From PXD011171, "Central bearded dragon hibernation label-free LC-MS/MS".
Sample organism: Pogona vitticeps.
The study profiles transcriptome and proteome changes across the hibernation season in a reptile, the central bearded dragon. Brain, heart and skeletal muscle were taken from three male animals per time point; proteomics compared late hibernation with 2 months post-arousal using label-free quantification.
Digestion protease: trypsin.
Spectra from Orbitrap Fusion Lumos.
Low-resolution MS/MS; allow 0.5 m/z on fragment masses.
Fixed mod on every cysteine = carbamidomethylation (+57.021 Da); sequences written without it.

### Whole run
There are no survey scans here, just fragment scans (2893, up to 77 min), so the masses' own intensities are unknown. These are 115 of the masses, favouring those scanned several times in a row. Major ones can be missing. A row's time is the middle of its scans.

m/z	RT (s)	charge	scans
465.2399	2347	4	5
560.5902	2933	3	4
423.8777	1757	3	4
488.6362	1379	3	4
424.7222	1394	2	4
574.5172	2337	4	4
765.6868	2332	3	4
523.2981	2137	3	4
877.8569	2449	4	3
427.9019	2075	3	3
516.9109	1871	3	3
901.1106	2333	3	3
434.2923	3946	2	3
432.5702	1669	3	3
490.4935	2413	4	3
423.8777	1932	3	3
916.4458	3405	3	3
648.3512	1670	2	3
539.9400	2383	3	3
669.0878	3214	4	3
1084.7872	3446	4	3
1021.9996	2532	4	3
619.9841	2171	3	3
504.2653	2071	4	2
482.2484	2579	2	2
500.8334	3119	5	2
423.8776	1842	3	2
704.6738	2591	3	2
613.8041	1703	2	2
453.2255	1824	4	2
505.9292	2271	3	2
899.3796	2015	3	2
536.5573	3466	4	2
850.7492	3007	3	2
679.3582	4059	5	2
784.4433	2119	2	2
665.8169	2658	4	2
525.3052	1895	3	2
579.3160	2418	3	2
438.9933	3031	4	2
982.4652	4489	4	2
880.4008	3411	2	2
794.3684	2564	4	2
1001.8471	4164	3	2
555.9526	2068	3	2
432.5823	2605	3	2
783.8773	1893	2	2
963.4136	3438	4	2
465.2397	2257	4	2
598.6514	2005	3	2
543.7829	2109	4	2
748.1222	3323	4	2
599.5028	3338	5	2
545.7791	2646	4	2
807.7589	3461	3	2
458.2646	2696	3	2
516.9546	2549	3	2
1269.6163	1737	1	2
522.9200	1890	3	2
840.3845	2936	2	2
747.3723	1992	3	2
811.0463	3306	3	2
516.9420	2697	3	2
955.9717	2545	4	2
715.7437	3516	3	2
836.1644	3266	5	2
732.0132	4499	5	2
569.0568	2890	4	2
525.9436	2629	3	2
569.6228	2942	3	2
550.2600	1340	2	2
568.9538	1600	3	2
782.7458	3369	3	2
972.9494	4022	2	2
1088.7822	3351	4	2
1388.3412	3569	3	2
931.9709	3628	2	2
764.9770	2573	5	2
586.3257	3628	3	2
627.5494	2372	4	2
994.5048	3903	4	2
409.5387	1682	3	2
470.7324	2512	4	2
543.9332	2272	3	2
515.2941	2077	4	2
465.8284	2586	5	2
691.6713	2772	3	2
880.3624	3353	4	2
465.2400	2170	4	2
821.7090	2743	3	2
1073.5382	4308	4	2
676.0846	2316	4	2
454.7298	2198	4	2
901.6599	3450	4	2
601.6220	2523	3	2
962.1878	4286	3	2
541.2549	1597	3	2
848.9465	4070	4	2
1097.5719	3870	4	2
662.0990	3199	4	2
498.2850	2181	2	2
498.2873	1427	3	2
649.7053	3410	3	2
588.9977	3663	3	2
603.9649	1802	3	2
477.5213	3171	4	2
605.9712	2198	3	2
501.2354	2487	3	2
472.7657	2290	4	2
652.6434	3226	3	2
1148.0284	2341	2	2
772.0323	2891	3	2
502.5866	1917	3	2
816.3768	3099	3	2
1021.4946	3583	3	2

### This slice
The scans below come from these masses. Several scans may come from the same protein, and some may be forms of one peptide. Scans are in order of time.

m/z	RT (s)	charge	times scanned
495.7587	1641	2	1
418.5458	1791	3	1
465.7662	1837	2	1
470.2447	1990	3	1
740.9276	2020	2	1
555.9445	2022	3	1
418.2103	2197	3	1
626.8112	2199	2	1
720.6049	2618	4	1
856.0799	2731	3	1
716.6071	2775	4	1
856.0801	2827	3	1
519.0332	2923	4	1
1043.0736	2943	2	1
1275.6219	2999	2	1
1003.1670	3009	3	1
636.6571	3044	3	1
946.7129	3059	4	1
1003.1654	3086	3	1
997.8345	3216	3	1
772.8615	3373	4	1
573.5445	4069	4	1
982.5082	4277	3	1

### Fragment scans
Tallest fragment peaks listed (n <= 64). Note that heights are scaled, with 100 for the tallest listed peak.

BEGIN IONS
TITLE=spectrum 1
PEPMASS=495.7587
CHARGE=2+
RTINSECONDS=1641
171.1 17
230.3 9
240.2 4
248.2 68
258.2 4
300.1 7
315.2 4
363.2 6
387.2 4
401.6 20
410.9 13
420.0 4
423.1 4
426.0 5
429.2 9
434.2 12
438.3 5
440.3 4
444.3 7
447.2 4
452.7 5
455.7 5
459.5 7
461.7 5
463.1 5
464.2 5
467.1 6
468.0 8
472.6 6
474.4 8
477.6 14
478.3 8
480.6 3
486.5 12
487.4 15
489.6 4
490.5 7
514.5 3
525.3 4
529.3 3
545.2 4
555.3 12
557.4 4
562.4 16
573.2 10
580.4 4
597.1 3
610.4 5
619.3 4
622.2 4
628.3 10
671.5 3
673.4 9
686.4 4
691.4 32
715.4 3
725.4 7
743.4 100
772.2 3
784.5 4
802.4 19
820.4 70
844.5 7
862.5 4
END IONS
Matched peaks:
| m/z | ion |
|---|---|
| 248.2 | y_2 +TK |
| 363.2 | y_3 +D |
| 434.2 | y_4 +A |
| 562.4 | y_5 +K |
| 691.4 | y_6 +E |
| 820.4 | y_7 +E |
| 410.9 | y_7^2+ |
| 171.1 | b_2 +GL |
| 300.1 | b_3 +E |
| 429.2 | b_4 +E |
| 557.4 | b_5 +K |
| 628.3 | b_6 +A |
| 743.4 | b_7 +D |
| 844.5 | b_8 +T |
| 673.4 | y_6-H2O |
| 802.4 | y_7-H2O |
| 610.4 | b_6-H2O |
| 725.4 | b_7-H2O |
| 529.3 | a_5 |
| 715.4 | a_7 |
Putative IDs:
1) GLEEKADTK 99%

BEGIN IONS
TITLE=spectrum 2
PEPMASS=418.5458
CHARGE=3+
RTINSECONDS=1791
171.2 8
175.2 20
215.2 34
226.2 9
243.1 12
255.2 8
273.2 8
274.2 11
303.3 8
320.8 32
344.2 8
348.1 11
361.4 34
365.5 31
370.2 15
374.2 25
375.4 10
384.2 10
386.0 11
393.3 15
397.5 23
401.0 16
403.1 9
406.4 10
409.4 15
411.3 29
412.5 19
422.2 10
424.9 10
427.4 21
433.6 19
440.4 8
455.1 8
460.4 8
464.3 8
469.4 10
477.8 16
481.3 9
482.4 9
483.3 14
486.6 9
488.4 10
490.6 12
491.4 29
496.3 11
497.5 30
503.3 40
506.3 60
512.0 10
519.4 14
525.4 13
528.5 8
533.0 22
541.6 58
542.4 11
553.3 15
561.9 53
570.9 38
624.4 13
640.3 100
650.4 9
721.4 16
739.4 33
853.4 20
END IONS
Matched peaks:
| m/z | ion |
|---|---|
| 175.2 | y_1 +R |
| 303.3 | y_2 +Q |
| 374.2 | y_3 +A |
| 503.3 | y_4 +E |
| 640.3 | y_5 +H |
| 320.8 | y_5^2+ |
| 739.4 | y_6 +V |
| 370.2 | y_6^2+ |
| 853.4 | y_7 +N |
| 427.4 | y_7^2+ |
| 477.8 | y_8^2+ +T |
| 506.3 | y_9^2+ +G |
| 570.9 | y_10^2+ +E |
| 243.1 | b_2 +LE |
| 215.2 | a_2 |
Putative IDs:
1) LEGTNVHEAQR 99%

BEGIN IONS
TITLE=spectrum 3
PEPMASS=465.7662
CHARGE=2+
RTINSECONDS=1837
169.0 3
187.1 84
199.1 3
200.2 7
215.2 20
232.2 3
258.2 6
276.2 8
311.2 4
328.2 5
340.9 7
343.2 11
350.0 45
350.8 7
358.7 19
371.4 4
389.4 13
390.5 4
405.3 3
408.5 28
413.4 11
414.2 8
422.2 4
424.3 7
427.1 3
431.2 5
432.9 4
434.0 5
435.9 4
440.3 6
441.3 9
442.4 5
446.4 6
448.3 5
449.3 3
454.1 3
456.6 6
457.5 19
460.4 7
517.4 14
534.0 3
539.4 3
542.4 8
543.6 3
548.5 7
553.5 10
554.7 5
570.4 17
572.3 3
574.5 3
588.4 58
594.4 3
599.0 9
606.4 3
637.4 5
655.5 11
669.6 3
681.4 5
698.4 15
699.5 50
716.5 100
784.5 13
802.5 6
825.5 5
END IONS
Matched peaks:
| m/z | ion |
|---|---|
| 276.2 | y_2 +EK |
| 389.4 | y_3 +I |
| 517.4 | y_4 +K |
| 588.4 | y_5 +A |
| 716.5 | y_6 +Q |
| 358.7 | y_6^2+ |
| 408.5 | y_7^2+ +V |
| 215.2 | b_2 +DV |
| 343.2 | b_3 +Q |
| 542.4 | b_5 +AK |
| 655.5 | b_6 +I |
| 784.5 | b_7 +E |
| 258.2 | y_2-H2O |
| 371.4 | y_3-H2O |
| 570.4 | y_5-H2O |
| 698.4 | y_6-H2O |
| 699.5 | y_6-NH3 |
| 350.0 | y_6-H2O^2+ |
| 637.4 | b_6-H2O |
| 187.1 | a_2 |
| 390.5 | y_3 isotope |
| 543.6 | b_5 isotope |
Putative IDs:
1) DVQAKIEK 95%

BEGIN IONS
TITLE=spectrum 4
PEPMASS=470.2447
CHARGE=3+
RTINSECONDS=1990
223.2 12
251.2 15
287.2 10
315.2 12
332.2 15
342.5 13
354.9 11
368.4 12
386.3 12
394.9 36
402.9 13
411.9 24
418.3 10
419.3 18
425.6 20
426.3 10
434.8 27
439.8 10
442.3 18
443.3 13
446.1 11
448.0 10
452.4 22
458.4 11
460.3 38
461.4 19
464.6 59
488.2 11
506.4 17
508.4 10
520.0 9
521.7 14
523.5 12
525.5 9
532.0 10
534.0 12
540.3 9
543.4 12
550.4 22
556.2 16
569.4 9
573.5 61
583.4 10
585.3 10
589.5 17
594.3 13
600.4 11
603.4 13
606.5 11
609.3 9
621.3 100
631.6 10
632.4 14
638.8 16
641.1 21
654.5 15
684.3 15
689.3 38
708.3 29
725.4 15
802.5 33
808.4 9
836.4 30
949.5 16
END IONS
Matched peaks:
| m/z | ion |
|---|---|
| 332.2 | y_3 +QGK |
| 460.3 | y_4 +K |
| 573.5 | y_5 +L |
| 394.9 | y_7^2+ +SQ |
| 452.4 | y_8^2+ +D |
| 569.4 | y_10^2+ +FS |
| 419.3 | b_3 +RDF |
| 506.4 | b_4 +S |
| 621.3 | b_5 +D |
| 708.3 | b_6 +S |
| 354.9 | b_6^2+ |
| 836.4 | b_7 +Q |
| 949.5 | b_8 +L |
| 603.4 | b_10^2+ +KQ |
| 315.2 | y_3-NH3 |
| 464.6 | parent-H2O^3+ |
Putative IDs:
1) RDFSDSQLKQGK 99%

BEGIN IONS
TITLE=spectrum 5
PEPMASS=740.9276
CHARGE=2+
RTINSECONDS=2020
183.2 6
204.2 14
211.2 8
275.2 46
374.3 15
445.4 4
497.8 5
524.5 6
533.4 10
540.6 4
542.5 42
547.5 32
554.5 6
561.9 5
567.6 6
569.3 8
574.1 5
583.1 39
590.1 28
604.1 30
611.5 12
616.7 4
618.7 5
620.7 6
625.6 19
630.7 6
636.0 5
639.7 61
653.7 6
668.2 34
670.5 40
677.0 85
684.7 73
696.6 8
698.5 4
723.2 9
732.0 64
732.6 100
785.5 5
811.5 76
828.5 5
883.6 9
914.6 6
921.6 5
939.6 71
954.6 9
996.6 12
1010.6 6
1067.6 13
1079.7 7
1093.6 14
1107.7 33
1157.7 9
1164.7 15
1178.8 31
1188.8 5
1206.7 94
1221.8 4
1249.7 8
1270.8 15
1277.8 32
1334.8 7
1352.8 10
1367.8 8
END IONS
Matched peaks:
| m/z | ion |
|---|---|
| 204.2 | y_2 +GK |
| 275.2 | y_3 +A |
| 374.3 | y_4 +V |
| 445.4 | y_5 +A |
| 542.5 | y_6 +P |
| 670.5 | y_7 +K |
| 785.5 | y_8 +D |
| 914.6 | y_9 +E |
| 1157.7 | y_11 +SR |
| 1270.8 | y_12 +I |
| 636.0 | y_12^2+ |
| 1367.8 | y_13 +P |
| 684.7 | y_13^2+ |
| 211.2 | b_2 +IP |
| 567.6 | b_5 +ISR |
| 696.6 | b_6 +E |
| 811.5 | b_7 +D |
| 939.6 | b_8 +K |
| 1107.7 | b_10 +PA |
| 554.5 | b_10^2+ |
| 1206.7 | b_11 +V |
| 604.1 | b_11^2+ |
| 1277.8 | b_12 +A |
| 639.7 | b_12^2+ |
| 1334.8 | b_13 +G |
| 668.2 | b_13^2+ |
| 524.5 | y_6-H2O |
| 921.6 | b_8-H2O |
| 1188.8 | b_11-H2O |
| 183.2 | a_2 |
| 1079.7 | a_10 |
| 1249.7 | a_12 |
| 732.0 | parent-H2O^2+ |
Putative IDs:
1) IPISREDKPAVAGK 99%

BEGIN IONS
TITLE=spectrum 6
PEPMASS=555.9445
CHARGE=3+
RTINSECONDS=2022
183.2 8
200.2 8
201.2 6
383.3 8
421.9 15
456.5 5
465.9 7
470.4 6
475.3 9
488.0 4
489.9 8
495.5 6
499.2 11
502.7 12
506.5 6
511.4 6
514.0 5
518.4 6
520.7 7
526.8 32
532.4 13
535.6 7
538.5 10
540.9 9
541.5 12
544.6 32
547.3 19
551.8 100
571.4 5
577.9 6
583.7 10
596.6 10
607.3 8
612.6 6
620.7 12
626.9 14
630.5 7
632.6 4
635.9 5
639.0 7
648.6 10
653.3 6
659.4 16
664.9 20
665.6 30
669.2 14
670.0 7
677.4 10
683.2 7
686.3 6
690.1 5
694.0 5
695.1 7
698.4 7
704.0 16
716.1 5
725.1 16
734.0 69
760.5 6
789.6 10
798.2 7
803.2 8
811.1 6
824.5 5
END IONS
Matched peaks:
| m/z | ion |
|---|---|
| 475.3 | y_4 |
| 677.4 | y_6 +SD |
| 470.4 | y_8^2+ +DF |
| 669.2 | y_11^2+ +NKR |
| 734.0 | y_12^2+ +E |
| 489.9 | y_12^3+ |
| 532.4 | y_13^3+ +Q |
| 200.2 | b_2 +AQ |
| 571.4 | b_5 +ENK |
| 421.9 | b_7^2+ +RD |
| 495.5 | b_8^2+ +F |
| 596.6 | b_10^2+ +SD |
| 704.0 | b_12^2+ +SQ |
| 760.5 | b_13^2+ +L |
| 659.4 | y_6-H2O |
Putative IDs:
1) AQENKRDFSDSQLK 99%

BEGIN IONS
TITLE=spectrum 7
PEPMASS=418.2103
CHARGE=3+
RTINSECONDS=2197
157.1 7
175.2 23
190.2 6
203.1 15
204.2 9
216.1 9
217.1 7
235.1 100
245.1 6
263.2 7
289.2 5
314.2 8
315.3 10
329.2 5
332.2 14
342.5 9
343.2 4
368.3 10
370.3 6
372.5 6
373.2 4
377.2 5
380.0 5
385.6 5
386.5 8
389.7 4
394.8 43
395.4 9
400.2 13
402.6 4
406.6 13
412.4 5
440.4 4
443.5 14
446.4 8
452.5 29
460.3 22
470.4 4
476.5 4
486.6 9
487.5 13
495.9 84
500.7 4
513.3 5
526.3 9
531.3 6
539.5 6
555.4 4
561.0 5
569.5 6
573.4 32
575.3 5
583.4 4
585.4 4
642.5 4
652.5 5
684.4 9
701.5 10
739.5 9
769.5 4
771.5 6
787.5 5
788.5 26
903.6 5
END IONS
Relative to scan 4, the neutral mass is about 156.10 Da lighter. The peaks in common include scan 4's y_3, y_4, y_5, y_7^2+ and y_10^2+. Shifted by that mass: scan 4's b_3 to 263.2 (b_2 here).
Matched peaks:
| m/z | ion |
|---|---|
| 204.2 | y_2 +GK |
| 332.2 | y_3 +Q |
| 460.3 | y_4 +K |
| 573.4 | y_5 +L |
| 701.5 | y_6 +Q |
| 788.5 | y_7 +S |
| 394.8 | y_7^2+ |
| 903.6 | y_8 +D |
| 495.9 | y_9^2+ +S |
| 569.5 | y_10^2+ +F |
| 263.2 | b_2 +DF |
| 314.2 | y_3-H2O |
| 315.3 | y_3-NH3 |
| 684.4 | y_6-NH3 |
| 443.5 | y_8-H2O^2+ |
| 245.1 | b_2-H2O |
| 235.1 | a_2 |
| 452.5 | y_8^2+ or b_8-H2O^2+ |
Putative IDs:
1) DFSDSQLKQGK 99%

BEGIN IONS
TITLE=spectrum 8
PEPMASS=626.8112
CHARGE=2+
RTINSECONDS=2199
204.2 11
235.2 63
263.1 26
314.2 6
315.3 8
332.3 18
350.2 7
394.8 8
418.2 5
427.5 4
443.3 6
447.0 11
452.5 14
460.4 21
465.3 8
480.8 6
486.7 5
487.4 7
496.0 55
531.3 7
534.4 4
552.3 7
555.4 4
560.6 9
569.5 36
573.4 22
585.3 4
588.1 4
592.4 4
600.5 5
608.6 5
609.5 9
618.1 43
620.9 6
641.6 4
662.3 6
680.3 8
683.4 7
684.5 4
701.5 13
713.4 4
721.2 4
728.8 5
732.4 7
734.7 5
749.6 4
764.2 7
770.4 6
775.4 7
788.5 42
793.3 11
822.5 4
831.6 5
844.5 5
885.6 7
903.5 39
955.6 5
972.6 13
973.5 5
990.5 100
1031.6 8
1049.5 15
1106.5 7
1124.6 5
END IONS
The same neutral mass as scan 7, at another charge and at about the same time. Recurring here: that scan's y_4, y_5, y_6, y_7, y_7^2+, y_8, y_9^2+ and y_10^2+.
Matched peaks:
| m/z | ion |
|---|---|
| 204.2 | y_2 +GK |
| 332.3 | y_3 +Q |
| 460.4 | y_4 +K |
| 573.4 | y_5 +L |
| 701.5 | y_6 +Q |
| 788.5 | y_7 +S |
| 394.8 | y_7^2+ |
| 903.5 | y_8 +D |
| 452.5 | y_8^2+ |
| 990.5 | y_9 +S |
| 496.0 | y_9^2+ |
| 569.5 | y_10^2+ +F |
| 263.1 | b_2 +DF |
| 350.2 | b_3 +S |
| 465.3 | b_4 +D |
| 552.3 | b_5 +S |
| 680.3 | b_6 +Q |
| 793.3 | b_7 +L |
| 1049.5 | b_9 +KQ |
| 1106.5 | b_10 +G |
| 314.2 | y_3-H2O |
| 315.3 | y_3-NH3 |
| 555.4 | y_5-H2O |
| 770.4 | y_7-H2O |
| 885.6 | y_8-H2O |
| 972.6 | y_9-H2O |
| 560.6 | y_10-H2O^2+ |
| 662.3 | b_6-H2O |
| 775.4 | b_7-H2O |
| 1031.6 | b_9-H2O |
| 235.2 | a_2 |
| 618.1 | parent-H2O^2+ |
Putative IDs:
1) DFSDSQLKQGK 99%

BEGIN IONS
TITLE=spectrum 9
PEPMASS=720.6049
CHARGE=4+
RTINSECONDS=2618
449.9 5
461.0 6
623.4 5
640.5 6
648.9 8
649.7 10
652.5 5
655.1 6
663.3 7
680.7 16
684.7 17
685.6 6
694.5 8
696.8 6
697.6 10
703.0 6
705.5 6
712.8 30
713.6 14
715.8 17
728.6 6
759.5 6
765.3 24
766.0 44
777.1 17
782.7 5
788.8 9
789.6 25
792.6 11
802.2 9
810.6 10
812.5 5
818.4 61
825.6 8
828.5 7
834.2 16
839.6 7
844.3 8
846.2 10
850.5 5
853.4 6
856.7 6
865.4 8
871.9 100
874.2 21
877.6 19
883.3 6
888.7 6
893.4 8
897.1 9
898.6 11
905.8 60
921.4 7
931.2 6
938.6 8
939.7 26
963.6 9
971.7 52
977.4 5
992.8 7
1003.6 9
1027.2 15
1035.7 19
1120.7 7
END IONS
Matched peaks:
| m/z | ion |
|---|---|
| 705.5 | y_6 |
| 712.8 | y_14^2+ |
| 777.1 | y_15^2+ +Q |
| 834.2 | y_16^2+ +N |
| 877.6 | y_17^2+ +S |
| 905.8 | y_18^2+ +G |
| 971.7 | y_19^2+ +M |
| 1035.7 | y_20^2+ +Q |
| 1120.7 | y_22^2+ +GL |
| 818.4 | y_24^3+ +VI |
| 640.5 | b_6 |
| 697.6 | b_7 +G |
| 810.6 | b_8 +L |
| 938.6 | b_9 +Q |
| 623.4 | b_6-NH3 |
| 792.6 | b_16^2+ or b_8-H2O |
Putative IDs:
1) QGKNVIGLQMGSNQGASQAGM[Oxidation]TGYGRPR 98%

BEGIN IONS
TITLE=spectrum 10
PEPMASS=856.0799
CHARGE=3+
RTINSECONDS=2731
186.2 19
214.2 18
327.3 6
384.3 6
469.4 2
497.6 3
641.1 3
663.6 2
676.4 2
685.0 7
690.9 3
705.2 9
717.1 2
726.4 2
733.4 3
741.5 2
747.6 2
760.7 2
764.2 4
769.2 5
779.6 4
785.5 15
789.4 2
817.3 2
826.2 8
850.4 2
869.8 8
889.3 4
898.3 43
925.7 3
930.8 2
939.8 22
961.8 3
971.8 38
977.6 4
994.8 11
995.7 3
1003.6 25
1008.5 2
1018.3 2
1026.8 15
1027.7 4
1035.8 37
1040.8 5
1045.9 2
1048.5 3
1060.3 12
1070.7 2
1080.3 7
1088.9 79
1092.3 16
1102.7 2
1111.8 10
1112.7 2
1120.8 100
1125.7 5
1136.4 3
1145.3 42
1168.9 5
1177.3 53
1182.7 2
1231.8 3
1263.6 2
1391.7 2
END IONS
Against scan 9, this peptide measures about 313.17 Da lighter. Recurring here: that scan's y_19^2+, y_20^2+ and y_22^2+. Shifted by that mass: that scan's b_6 to 327.3 (b_3 here), b_7 to 384.3 (b_4 here).
Matched peaks:
| m/z | ion |
|---|---|
| 641.1 | y_12^2+ |
| 705.2 | y_14^2+ +GA |
| 769.2 | y_15^2+ +Q |
| 826.2 | y_16^2+ +N |
| 869.8 | y_17^2+ +S |
| 898.3 | y_18^2+ +G |
| 971.8 | y_19^2+ +M[Oxidation] |
| 1035.8 | y_20^2+ +Q |
| 1092.3 | y_21^2+ +L |
| 1120.8 | y_22^2+ +G |
| 1177.3 | y_23^2+ +I |
| 785.5 | y_23^3+ |
| 214.2 | b_2 +NV |
| 327.3 | b_3 +I |
| 384.3 | b_4 +G |
| 789.4 | y_7-NH3 |
| 977.6 | y_9-NH3 |
| 1048.5 | y_10-NH3 |
| 1263.6 | y_12-NH3 |
| 1026.8 | y_20-H2O^2+ |
| 1111.8 | y_22-H2O^2+ |
| 186.2 | a_2 |
Putative IDs:
1) NVIGLQM[Oxidation]GSNQGASQAGMTGYGRPR 99%

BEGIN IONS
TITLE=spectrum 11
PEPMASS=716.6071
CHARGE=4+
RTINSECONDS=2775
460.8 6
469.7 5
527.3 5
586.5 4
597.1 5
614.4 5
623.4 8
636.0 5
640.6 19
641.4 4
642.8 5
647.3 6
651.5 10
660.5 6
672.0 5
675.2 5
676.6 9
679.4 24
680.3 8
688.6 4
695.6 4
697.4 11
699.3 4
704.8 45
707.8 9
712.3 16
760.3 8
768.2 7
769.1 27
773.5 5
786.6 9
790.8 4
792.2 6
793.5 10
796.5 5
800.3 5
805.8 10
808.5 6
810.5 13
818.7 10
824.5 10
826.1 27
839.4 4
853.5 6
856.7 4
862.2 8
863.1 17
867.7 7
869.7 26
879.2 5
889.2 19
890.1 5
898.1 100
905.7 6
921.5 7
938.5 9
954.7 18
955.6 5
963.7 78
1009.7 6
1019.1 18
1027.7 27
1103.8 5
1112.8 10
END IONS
Against scan 9, this peptide measures about 15.99 Da lighter. Shared peaks include that scan's b_6, b_7, b_8 and b_9. Shifted by that mass, divided by the ion's charge: that scan's y_14^2+ to 704.8, y_15^2+ to 769.1, y_16^2+ to 826.1, y_17^2+ to 869.7, y_18^2+ to 898.1.
Matched peaks:
| m/z | ion |
|---|---|
| 676.6 | y_13^2+ |
| 704.8 | y_14^2+ +G |
| 769.1 | y_15^2+ +Q |
| 826.1 | y_16^2+ +N |
| 869.7 | y_17^2+ +S |
| 898.1 | y_18^2+ +G |
| 963.7 | y_19^2+ +M |
| 1027.7 | y_20^2+ +Q |
| 1112.8 | y_22^2+ +GL |
| 527.3 | b_5 |
| 640.6 | b_6 +I |
| 697.4 | b_7 +G |
| 810.5 | b_8 +L |
| 938.5 | b_9 +Q |
| 793.5 | b_8-NH3 |
| 921.5 | b_9-NH3 |
| 712.3 | parent-H2O^4+ |
| 641.4 | b_6 isotope |
Putative IDs:
1) QGKNVIGLQMGSNQGASQAGMTGYGRPR 99%

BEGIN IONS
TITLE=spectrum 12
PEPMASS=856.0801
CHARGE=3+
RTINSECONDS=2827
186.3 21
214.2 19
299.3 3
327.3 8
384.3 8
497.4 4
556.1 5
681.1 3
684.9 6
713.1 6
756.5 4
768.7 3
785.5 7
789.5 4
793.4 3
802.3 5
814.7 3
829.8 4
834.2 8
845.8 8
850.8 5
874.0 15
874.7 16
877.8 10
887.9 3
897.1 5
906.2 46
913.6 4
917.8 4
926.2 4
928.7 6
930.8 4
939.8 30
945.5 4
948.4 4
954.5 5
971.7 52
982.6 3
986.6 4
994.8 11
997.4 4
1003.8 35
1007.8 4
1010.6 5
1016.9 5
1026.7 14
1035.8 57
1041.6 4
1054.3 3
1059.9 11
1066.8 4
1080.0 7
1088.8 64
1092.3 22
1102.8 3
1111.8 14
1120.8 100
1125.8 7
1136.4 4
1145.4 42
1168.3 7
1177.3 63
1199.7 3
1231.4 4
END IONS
The same precursor as scan 10, but 2 min later. A modification may sit on another residue here, which would move the fragments between the two sites. Shared peaks include that scan's b_2, b_3, b_4, y_19^2+, y_20^2+, y_21^2+, y_22^2+ and y_23^2+.
Matched peaks:
| m/z | ion |
|---|---|
| 1010.6 | y_9 |
| 713.1 | y_14^2+ |
| 834.2 | y_16^2+ +NQ |
| 877.8 | y_17^2+ +S |
| 906.2 | y_18^2+ +G |
| 971.7 | y_19^2+ +M |
| 1035.8 | y_20^2+ +Q |
| 1092.3 | y_21^2+ +L |
| 1120.8 | y_22^2+ +G |
| 1177.3 | y_23^2+ +I |
| 214.2 | b_2 +NV |
| 327.3 | b_3 +I |
| 384.3 | b_4 +G |
| 497.4 | b_5 +L |
| 756.5 | b_7 +QM |
| 1199.7 | b_12 |
| 1041.6 | b_21^2+ |
| 789.5 | y_7-NH3 |
| 1026.7 | y_20-H2O^2+ |
| 1111.8 | y_22-H2O^2+ |
| 186.3 | a_2 |
| 299.3 | a_3 |
Putative IDs:
1) NVIGLQMGSNQGASQAGM[Oxidation]TGYGRPR 90%

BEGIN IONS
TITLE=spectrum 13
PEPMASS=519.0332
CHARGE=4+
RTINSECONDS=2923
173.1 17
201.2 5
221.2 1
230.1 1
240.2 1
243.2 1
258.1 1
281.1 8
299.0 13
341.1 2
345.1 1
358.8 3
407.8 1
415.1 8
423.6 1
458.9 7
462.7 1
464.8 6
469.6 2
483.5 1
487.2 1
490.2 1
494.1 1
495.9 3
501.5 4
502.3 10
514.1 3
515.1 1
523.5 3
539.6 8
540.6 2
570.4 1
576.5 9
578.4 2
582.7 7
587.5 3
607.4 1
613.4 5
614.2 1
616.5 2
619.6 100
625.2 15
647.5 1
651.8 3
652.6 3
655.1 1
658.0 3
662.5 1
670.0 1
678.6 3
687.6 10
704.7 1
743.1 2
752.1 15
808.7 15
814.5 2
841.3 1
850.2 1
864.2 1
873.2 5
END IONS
Matched peaks:
| m/z | ion |
|---|---|
| 523.5 | y_9^2+ |
| 587.5 | y_10^2+ +K |
| 651.8 | y_11^2+ +E |
| 687.6 | y_12^2+ +A |
| 752.1 | y_13^2+ +E |
| 808.7 | y_14^2+ +L |
| 539.6 | y_14^3+ |
| 873.2 | y_15^2+ +E |
| 625.2 | y_16^3+ +Q |
| 201.2 | b_2 +TV |
| 678.6 | y_12-H2O^2+ |
| 576.5 | y_15-H2O^3+ |
| 173.1 | a_2 |
Putative IDs:
1) TVQELEAEKQAAISPFRR 99%

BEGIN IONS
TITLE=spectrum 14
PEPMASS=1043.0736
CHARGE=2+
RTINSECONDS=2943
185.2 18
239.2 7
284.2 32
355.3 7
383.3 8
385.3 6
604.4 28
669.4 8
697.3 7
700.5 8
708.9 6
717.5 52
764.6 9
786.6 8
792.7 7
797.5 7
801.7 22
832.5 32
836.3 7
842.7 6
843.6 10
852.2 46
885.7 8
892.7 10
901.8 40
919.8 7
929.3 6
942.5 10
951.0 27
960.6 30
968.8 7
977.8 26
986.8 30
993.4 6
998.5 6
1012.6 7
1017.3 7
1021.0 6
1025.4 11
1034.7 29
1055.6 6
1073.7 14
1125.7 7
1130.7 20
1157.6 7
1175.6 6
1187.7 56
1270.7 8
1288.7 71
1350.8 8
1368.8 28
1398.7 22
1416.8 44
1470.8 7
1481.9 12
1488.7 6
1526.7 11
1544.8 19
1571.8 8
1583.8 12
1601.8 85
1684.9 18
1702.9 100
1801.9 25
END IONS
Matched peaks:
| m/z | ion |
|---|---|
| 604.4 | y_6 |
| 717.5 | y_7 +I |
| 832.5 | y_8 +D |
| 960.6 | y_9 +K |
| 1073.7 | y_10 +I |
| 1130.7 | y_11 +G |
| 1187.7 | y_12 +G |
| 1288.7 | y_13 +T |
| 1416.8 | y_14 +Q |
| 708.9 | y_14^2+ |
| 1544.8 | y_15 +Q |
| 1601.8 | y_16 +G |
| 801.7 | y_16^2+ |
| 1702.9 | y_17 +T |
| 852.2 | y_17^2+ |
| 1801.9 | y_18 +V |
| 901.8 | y_18^2+ |
| 951.0 | y_19^2+ +V |
| 986.8 | y_20^2+ +A |
| 185.2 | b_2 +LA |
| 284.2 | b_3 +V |
| 383.3 | b_4 +V |
| 669.4 | b_7 +TGQ |
| 797.5 | b_8 +Q |
| 1012.6 | b_11 +TGG |
| 1125.7 | b_12 +I |
| 1368.8 | b_14 +KD |
| 1481.9 | b_15 +I |
| 942.5 | y_9-H2O |
| 1055.6 | y_10-H2O |
| 1270.7 | y_13-H2O |
| 1398.7 | y_14-H2O |
| 1526.7 | y_15-H2O |
| 1583.8 | y_16-H2O |
| 1684.9 | y_17-H2O |
| 892.7 | y_18-H2O^2+ |
| 1350.8 | b_14-H2O |
| 355.3 | a_4 |
| 977.8 | b_20^2+ or y_20-H2O^2+ |
Putative IDs:
1) LAVVTGQQTGGIKDIGSRGDI 99%

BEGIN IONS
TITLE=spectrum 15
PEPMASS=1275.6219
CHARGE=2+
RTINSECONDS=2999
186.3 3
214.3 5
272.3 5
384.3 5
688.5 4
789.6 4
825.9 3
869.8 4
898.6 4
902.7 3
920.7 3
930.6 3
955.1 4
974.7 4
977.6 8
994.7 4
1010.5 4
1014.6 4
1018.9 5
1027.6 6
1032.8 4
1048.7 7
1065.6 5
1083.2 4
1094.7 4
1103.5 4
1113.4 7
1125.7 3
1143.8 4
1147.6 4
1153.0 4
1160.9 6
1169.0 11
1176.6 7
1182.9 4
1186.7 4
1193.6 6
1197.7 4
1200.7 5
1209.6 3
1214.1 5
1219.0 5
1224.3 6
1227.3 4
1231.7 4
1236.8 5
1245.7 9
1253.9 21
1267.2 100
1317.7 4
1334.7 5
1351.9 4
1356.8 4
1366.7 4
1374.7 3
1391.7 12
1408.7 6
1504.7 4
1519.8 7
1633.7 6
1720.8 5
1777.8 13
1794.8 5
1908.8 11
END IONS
Compared with scan 10, the neutral mass is about 15.99 Da lighter. The peaks in common include that scan's b_2, b_4 and y_16^2+. Moved by the same mass, divided by the ion's charge: that scan's y_20^2+ to 1027.6, y_23^2+ to 1169.0.
Matched peaks:
| m/z | ion |
|---|---|
| 272.3 | y_2 +PR |
| 994.7 | y_9 |
| 1065.6 | y_10 +A |
| 1193.6 | y_11 +Q |
| 1351.9 | y_13 +AS |
| 1408.7 | y_14 +G |
| 825.9 | y_16^2+ +NQ |
| 1794.8 | y_18 +GS |
| 1027.6 | y_20^2+ +QM |
| 1169.0 | y_23^2+ +IGL |
| 214.3 | b_2 +NV |
| 384.3 | b_4 +IG |
| 1014.6 | b_10 |
| 688.5 | y_6-NH3 |
| 789.6 | y_7-NH3 |
| 977.6 | y_9-NH3 |
| 1176.6 | y_11-NH3 |
| 1334.7 | y_13-NH3 |
| 1391.7 | y_14-NH3 |
| 1519.8 | y_15-NH3 |
| 1633.7 | y_16-NH3 |
| 1720.8 | y_17-NH3 |
| 1777.8 | y_18-NH3 |
| 1908.8 | y_19-NH3 |
| 1125.7 | b_11-NH3 |
| 1253.9 | b_13-NH3 |
| 186.3 | a_2 |
Putative IDs:
1) NVIGLQMGSNQGASQAGMTGYGRPR 99%

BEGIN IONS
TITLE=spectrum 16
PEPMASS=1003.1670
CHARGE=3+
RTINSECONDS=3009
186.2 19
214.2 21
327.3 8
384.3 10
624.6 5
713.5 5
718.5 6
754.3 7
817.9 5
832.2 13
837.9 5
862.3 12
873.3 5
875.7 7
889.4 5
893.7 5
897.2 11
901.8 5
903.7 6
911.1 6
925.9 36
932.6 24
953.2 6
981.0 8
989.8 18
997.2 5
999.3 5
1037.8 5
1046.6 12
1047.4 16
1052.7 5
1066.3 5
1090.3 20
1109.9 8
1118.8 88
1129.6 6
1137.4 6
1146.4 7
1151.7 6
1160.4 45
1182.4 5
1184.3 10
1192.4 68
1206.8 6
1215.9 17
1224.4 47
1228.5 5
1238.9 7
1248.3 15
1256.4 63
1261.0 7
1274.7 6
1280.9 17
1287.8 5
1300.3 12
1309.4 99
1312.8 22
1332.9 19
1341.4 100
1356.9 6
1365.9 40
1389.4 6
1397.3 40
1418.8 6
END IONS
Compared with scan 12, the neutral mass is about 441.26 Da heavier. Recurring here: that scan's b_2, b_3 and b_4. Shifted by that mass, divided by the ion's charge: scan 12's y_19^2+ to 1192.4 (y_23^2+ here), y_20^2+ to 1256.4 (y_24^2+ here), y_21^2+ to 1312.8 (y_25^2+ here), y_22^2+ to 1341.4 (y_26^2+ here).
Matched peaks:
| m/z | ion |
|---|---|
| 713.5 | y_6 |
| 718.5 | y_13^2+ |
| 817.9 | y_15^2+ +QA |
| 897.2 | y_17^2+ +AS |
| 925.9 | y_18^2+ +G |
| 989.8 | y_19^2+ +Q |
| 1046.6 | y_20^2+ +N |
| 1090.3 | y_21^2+ +S |
| 1118.8 | y_22^2+ +G |
| 1192.4 | y_23^2+ +M[Oxidation] |
| 1256.4 | y_24^2+ +Q |
| 837.9 | y_24^3+ |
| 1312.8 | y_25^2+ +L |
| 1341.4 | y_26^2+ +G |
| 1397.3 | y_27^2+ +I |
| 932.6 | y_27^3+ |
| 214.2 | b_2 +NV |
| 327.3 | b_3 +I |
| 384.3 | b_4 +G |
| 1274.7 | b_25^2+ |
| 1129.6 | y_10-NH3 |
| 1418.8 | y_13-NH3 |
| 186.2 | a_2 |
| 1109.9 | y_22-H2O^2+ or y_22-NH3^2+ |
Putative IDs:
1) NVIGLQM[Oxidation]GSNQGASQAGMTGYGRPRQIIS 99%

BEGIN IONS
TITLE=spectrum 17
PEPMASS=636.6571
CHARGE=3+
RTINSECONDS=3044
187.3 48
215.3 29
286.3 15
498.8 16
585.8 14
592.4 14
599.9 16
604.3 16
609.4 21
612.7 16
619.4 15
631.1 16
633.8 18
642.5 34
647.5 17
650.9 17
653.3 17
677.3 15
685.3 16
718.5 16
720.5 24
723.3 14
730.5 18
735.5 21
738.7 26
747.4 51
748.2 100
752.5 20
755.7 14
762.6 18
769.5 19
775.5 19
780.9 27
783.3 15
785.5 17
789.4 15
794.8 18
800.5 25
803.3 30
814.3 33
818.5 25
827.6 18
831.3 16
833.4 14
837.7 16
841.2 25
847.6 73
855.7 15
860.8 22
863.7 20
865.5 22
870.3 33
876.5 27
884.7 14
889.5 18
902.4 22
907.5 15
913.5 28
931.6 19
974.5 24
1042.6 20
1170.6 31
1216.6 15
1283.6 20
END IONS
Matched peaks:
| m/z | ion |
|---|---|
| 913.5 | y_7 |
| 1042.6 | y_8 +E |
| 1170.6 | y_9 +Q |
| 585.8 | y_9^2+ |
| 1283.6 | y_10 +L |
| 642.5 | y_10^2+ |
| 747.4 | y_12^2+ +PL |
| 847.6 | y_14^2+ +AE |
| 215.3 | b_2 +DV |
| 286.3 | b_3 +A |
| 720.5 | b_7-H2O |
| 187.3 | a_2 |
| 738.7 | b_7 or y_12-H2O^2+ |
Putative IDs:
1) DVAEPLLQEHQQIEMK 98%

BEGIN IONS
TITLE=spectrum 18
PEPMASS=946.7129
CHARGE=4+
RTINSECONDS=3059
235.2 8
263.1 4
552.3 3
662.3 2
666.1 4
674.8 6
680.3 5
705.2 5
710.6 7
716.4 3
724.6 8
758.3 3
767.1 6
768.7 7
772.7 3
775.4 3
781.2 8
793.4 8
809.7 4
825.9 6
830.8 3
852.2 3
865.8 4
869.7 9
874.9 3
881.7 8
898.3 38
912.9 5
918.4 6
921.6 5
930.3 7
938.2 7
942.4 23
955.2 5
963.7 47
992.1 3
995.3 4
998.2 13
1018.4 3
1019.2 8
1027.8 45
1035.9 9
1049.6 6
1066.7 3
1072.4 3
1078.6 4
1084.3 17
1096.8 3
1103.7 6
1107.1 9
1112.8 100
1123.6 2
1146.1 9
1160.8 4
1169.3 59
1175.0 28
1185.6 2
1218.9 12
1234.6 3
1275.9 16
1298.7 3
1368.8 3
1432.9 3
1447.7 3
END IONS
Compared with scan 11, this peptide measures about 920.42 Da heavier. The peaks in common include that scan's y_16^2+, y_17^2+, y_18^2+, y_19^2+, y_20^2+ and y_22^2+. Shifted by that mass: that scan's b_5 to 1447.7 (b_13 here).
Matched peaks:
| m/z | ion |
|---|---|
| 825.9 | y_16^2+ |
| 869.7 | y_17^2+ +S |
| 898.3 | y_18^2+ +G |
| 963.7 | y_19^2+ +M |
| 1027.8 | y_20^2+ +Q |
| 1084.3 | y_21^2+ +L |
| 1112.8 | y_22^2+ +G |
| 1169.3 | y_23^2+ +I |
| 1218.9 | y_24^2+ +V |
| 1275.9 | y_25^2+ +N |
| 998.2 | y_29^3+ |
| 1035.9 | y_30^3+ +L |
| 1146.1 | y_33^3+ +DSQ |
| 1175.0 | y_34^3+ +S |
| 263.1 | b_2 +DF |
| 552.3 | b_5 +SDS |
| 680.3 | b_6 +Q |
| 793.4 | b_7 +L |
| 921.6 | b_8 +K |
| 1049.6 | b_9 +Q |
| 1234.6 | b_11 +GK |
| 674.8 | b_12^2+ +N |
| 1447.7 | b_13 +V |
| 724.6 | b_13^2+ |
| 781.2 | b_14^2+ +I |
| 235.2 | a_2 |
| 942.4 | parent-H2O^4+ |
Putative IDs:
1) DFSDSQLKQGKNVIGLQMGSNQGASQAGMTGYGRPR 99%

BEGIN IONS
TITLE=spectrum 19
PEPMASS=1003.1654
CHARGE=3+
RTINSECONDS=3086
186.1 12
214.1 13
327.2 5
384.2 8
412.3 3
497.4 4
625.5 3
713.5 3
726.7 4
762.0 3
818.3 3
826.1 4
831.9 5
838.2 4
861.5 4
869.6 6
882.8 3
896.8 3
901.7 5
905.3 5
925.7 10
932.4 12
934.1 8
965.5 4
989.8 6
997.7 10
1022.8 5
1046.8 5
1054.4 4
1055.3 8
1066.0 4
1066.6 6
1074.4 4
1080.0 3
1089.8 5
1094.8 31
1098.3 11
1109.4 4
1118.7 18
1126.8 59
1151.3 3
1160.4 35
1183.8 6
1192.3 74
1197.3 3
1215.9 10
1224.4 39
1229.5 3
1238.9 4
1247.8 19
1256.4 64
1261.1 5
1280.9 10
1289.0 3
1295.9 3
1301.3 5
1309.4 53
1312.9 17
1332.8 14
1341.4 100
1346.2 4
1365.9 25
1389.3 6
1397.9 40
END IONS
Same precursor as scan 16. A modification may sit on another residue here, which would move the fragments between the two sites. The peaks in common include that scan's b_3, b_4, y_6, y_23^2+, y_24^2+, y_25^2+, y_26^2+ and y_27^3+.
Matched peaks:
| m/z | ion |
|---|---|
| 713.5 | y_6 |
| 1247.8 | y_11 |
| 762.0 | y_14^2+ +AGM[Oxidation] |
| 826.1 | y_15^2+ +Q |
| 905.3 | y_17^2+ +AS |
| 997.7 | y_19^2+ +QG |
| 1098.3 | y_21^2+ +SN |
| 1126.8 | y_22^2+ +G |
| 1192.3 | y_23^2+ +M |
| 1256.4 | y_24^2+ +Q |
| 1312.9 | y_25^2+ +L |
| 1341.4 | y_26^2+ +G |
| 1397.9 | y_27^2+ +I |
| 932.4 | y_27^3+ |
| 214.1 | b_2 +NV |
| 327.2 | b_3 +I |
| 384.2 | b_4 +G |
| 497.4 | b_5 +L |
| 625.5 | b_6 +Q |
| 186.1 | a_2 |
Putative IDs:
1) NVIGLQMGSNQGASQAGM[Oxidation]TGYGRPRQIIS 55%
2) NVIGLQM[Oxidation]GSNQGASQAGMTGYGRPRQIIS 40%

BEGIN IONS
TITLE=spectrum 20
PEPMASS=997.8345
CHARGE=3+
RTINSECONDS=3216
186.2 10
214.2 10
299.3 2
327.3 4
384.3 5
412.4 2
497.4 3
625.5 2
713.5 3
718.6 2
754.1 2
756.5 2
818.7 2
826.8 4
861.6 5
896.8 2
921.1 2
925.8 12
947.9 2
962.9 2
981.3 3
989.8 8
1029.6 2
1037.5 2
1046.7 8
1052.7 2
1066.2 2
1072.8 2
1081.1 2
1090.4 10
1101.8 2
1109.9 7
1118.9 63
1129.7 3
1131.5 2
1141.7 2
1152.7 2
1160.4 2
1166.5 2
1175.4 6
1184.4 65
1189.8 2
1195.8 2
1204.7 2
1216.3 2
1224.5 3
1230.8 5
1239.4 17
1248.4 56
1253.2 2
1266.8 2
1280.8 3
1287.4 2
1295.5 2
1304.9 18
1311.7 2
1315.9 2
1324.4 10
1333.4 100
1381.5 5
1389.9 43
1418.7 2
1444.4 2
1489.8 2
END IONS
Against scan 16, this peptide measures about 16.00 Da lighter. Shared peaks include that scan's b_4, y_6, y_13^2+, y_18^2+, y_19^2+, y_20^2+, y_21^2+ and y_22^2+. Moved by the same mass, divided by the ion's charge: that scan's b_25^2+ to 1266.8, y_23^2+ to 1184.4, y_24^2+ to 1248.4, y_25^2+ to 1304.9, y_26^2+ to 1333.4.
Matched peaks:
| m/z | ion |
|---|---|
| 713.5 | y_6 |
| 718.6 | y_13^2+ |
| 754.1 | y_14^2+ +A |
| 861.6 | y_16^2+ +SQ |
| 925.8 | y_18^2+ +GA |
| 989.8 | y_19^2+ +Q |
| 1046.7 | y_20^2+ +N |
| 1090.4 | y_21^2+ +S |
| 1118.9 | y_22^2+ +G |
| 1184.4 | y_23^2+ +M |
| 1248.4 | y_24^2+ +Q |
| 1304.9 | y_25^2+ +L |
| 1333.4 | y_26^2+ +G |
| 1389.9 | y_27^2+ +I |
| 214.2 | b_2 +NV |
| 327.3 | b_3 +I |
| 384.3 | b_4 +G |
| 497.4 | b_5 +L |
| 625.5 | b_6 +Q |
| 1266.8 | b_25^2+ |
| 1129.7 | y_10-NH3 |
| 1230.8 | y_11-NH3 |
| 1418.7 | y_13-NH3 |
| 1037.5 | y_20-H2O^2+ |
| 1239.4 | y_24-H2O^2+ |
| 1324.4 | y_26-H2O^2+ |
| 186.2 | a_2 |
| 299.3 | a_3 |
Putative IDs:
1) NVIGLQMGSNQGASQAGMTGYGRPRQIIS 99%

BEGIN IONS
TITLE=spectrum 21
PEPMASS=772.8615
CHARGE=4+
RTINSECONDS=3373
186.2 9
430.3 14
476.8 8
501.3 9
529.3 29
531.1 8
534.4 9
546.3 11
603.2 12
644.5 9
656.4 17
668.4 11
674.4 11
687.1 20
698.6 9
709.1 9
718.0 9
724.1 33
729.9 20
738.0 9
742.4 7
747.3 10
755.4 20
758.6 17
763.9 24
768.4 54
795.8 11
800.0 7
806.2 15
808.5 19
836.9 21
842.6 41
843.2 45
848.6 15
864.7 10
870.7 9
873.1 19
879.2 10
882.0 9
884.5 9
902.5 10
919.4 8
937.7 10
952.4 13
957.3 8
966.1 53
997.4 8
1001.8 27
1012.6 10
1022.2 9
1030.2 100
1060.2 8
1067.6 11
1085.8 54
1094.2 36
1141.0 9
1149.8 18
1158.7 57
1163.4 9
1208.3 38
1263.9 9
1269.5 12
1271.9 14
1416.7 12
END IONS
Matched peaks:
| m/z | ion |
|---|---|
| 603.2 | y_6 |
| 952.4 | y_8 +WY |
| 476.8 | y_8^2+ |
| 1067.6 | y_9 +D |
| 534.4 | y_9^2+ |
| 1269.5 | y_11 +SD |
| 1416.7 | y_12 +F |
| 709.1 | y_12^2+ |
| 808.5 | y_14^2+ +AK |
| 873.1 | y_15^2+ +E |
| 937.7 | y_16^2+ +E |
| 966.1 | y_17^2+ +G |
| 644.5 | y_17^3+ |
| 1001.8 | y_18^2+ +A |
| 1030.2 | y_19^2+ +G |
| 687.1 | y_19^3+ |
| 1094.2 | y_20^2+ +Q |
| 729.9 | y_20^3+ |
| 1208.3 | y_22^2+ +VE |
| 848.6 | y_23^3+ +Q |
| 186.2 | b_2 +QG |
| 546.3 | b_5 +FNV |
| 674.4 | b_6 +Q |
| 902.5 | b_8 +VE |
| 836.9 | b_16^2+ |
| 430.3 | b_4-NH3 |
| 529.3 | b_5-NH3 |
| 656.4 | b_6-H2O |
| 755.4 | b_7-H2O |
| 1012.6 | b_9-H2O |
| 1060.2 | b_20-H2O^2+ |
| 1158.7 | y_21^2+ or b_11 |
| 768.4 | parent-H2O^4+ |
Putative IDs:
1) QGFNVQVEQGAGEEAKFSDDWYKEAGAK 99%

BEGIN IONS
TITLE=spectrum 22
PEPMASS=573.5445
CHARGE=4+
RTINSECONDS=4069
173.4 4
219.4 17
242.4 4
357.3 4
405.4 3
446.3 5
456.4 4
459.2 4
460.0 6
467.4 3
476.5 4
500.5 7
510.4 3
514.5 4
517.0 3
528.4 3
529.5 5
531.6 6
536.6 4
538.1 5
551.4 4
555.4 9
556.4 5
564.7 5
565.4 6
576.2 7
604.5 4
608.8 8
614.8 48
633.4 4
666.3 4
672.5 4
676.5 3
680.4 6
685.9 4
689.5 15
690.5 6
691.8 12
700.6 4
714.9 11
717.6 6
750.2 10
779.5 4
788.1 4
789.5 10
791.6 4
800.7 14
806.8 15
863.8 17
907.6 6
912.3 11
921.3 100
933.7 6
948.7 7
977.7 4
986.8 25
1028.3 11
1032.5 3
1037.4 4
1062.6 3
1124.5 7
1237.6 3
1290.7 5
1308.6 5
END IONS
Matched peaks:
| m/z | ion |
|---|---|
| 219.4 | y_2 +SI |
| 680.4 | y_6 |
| 788.1 | y_14^2+ |
| 242.4 | b_2 +LK |
| 405.4 | b_3 +Y |
| 604.5 | b_5 +KA |
| 717.6 | b_6 +I |
| 933.7 | b_8 +SE |
| 467.4 | b_8^2+ |
| 1062.6 | b_9 +E |
| 1290.7 | b_11 +LD |
| 750.2 | b_13^2+ +HA |
| 806.8 | b_14^2+ +L |
| 863.8 | b_15^2+ +N |
| 921.3 | b_16^2+ +D |
| 614.8 | b_16^3+ |
| 986.8 | b_17^2+ +M |
| 1037.4 | b_18^2+ +T |
| 691.8 | b_18^3+ |
| 700.6 | b_6-NH3 |
| 912.3 | b_16-H2O^2+ |
| 1028.3 | b_18-H2O^2+ |
| 689.5 | a_6 |
Putative IDs:
1) LKYKAISEELDHALNDMTSI 99%

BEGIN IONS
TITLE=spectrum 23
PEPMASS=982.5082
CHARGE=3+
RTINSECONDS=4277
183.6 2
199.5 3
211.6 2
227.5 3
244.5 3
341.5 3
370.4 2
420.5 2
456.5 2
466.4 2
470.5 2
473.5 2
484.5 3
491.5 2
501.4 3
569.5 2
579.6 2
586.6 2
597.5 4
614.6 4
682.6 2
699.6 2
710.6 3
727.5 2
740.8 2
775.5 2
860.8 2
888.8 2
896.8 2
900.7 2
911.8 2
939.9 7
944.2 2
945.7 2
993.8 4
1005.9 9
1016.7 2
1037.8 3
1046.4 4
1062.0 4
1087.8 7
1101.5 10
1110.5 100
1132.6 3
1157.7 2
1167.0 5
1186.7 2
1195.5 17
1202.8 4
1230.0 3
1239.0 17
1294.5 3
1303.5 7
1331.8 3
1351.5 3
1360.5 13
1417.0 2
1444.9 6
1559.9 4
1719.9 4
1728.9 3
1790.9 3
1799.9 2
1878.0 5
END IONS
Matched peaks:
| m/z | ion |
|---|---|
| 1087.8 | y_11 |
| 1202.8 | y_12 +D |
| 1331.8 | y_13 +E |
| 1444.9 | y_14 +L |
| 1559.9 | y_15 +D |
| 1719.9 | y_16 +C |
| 860.8 | y_16^2+ |
| 1790.9 | y_17 +A |
| 1878.0 | y_18 +S |
| 1110.5 | y_21^2+ +PIM |
| 1195.5 | y_23^2+ +GL |
| 1239.0 | y_24^2+ +S |
| 1303.5 | y_25^2+ +E |
| 1360.5 | y_26^2+ +N |
| 341.5 | b_3 +ILN |
| 727.5 | b_7 |
| 1101.5 | y_21-H2O^2+ or y_21-NH3^2+ |
Putative IDs:
1) ILNESGLPIMSACDLEDAARKAVASVSK 99%

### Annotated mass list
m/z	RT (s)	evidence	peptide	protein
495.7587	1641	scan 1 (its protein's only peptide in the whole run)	GLEEKADTK	CAV2 (rests on one peptide)
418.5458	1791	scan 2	LEGTNVHEAQR	SUCLG2
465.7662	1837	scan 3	DVQAKIEK	TAGLN
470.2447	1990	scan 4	RDFSDSQLKQGK	TAGLN
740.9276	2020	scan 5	IPISREDKPAVAGK	HSPB6
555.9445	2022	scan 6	AQENKRDFSDSQLK	TAGLN
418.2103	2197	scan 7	DFSDSQLKQGK	TAGLN
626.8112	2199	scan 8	DFSDSQLKQGK	TAGLN
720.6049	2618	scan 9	QGKNVIGLQMGSNQGASQAGM[Oxidation]TGYGRPR	TAGLN
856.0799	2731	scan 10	NVIGLQM[Oxidation]GSNQGASQAGMTGYGRPR	TAGLN
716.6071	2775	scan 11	QGKNVIGLQMGSNQGASQAGMTGYGRPR	TAGLN
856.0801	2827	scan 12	NVIGLQMGSNQGASQAGM[Oxidation]TGYGRPR	TAGLN
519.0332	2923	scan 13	TVQELEAEKQAAISPFRR	proton-translocating NAD(P)(+) transhydrogenase (A0A6J0TE31)
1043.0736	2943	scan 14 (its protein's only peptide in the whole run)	LAVVTGQQTGGIKDIGSRGDI	FGG (rests on one peptide)
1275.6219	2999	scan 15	NVIGLQMGSNQGASQAGMTGYGRPR	TAGLN
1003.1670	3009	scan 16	NVIGLQM[Oxidation]GSNQGASQAGMTGYGRPRQIIS	TAGLN
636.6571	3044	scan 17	DVAEPLLQEHQQIEMK	SLC4A1
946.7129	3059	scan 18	DFSDSQLKQGKNVIGLQMGSNQGASQAGMTGYGRPR	TAGLN
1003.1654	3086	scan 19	NVIGLQMGSNQGASQAGM[Oxidation]TGYGRPRQIIS (site uncertain)	TAGLN
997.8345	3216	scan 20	NVIGLQMGSNQGASQAGMTGYGRPRQIIS	TAGLN
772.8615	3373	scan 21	QGFNVQVEQGAGEEAKFSDDWYKEAGAK	proton-translocating NAD(P)(+) transhydrogenase (A0A6J0TE31)
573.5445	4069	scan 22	LKYKAISEELDHALNDMTSI	TPM1
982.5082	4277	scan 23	ILNESGLPIMSACDLEDAARKAVASVSK	SUCLG2

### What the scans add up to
- Scans 2 and 23: 2 peptides of Succinate--CoA ligase [GDP-forming] subunit beta, mitochondrial (SUCLG2, A0A6J0UGX2). These scans cover residues 395-433 of its 434 residues.
- Scans 3, 4, 6, 7, 8, 9, 10, 11, 12, 15, 16, 18, 19 and 20: 8 peptides of Transgelin (TAGLN, A0ABM5EQP8). These scans cover residues 34-41 and 177-222 of its 222 residues.
- Scans 13 and 21: 2 peptides of proton-translocating NAD(P)(+) transhydrogenase (LOC110077267, A0A6J0TE31). These scans cover residues 81-108 and 450-467 of its 1083 residues.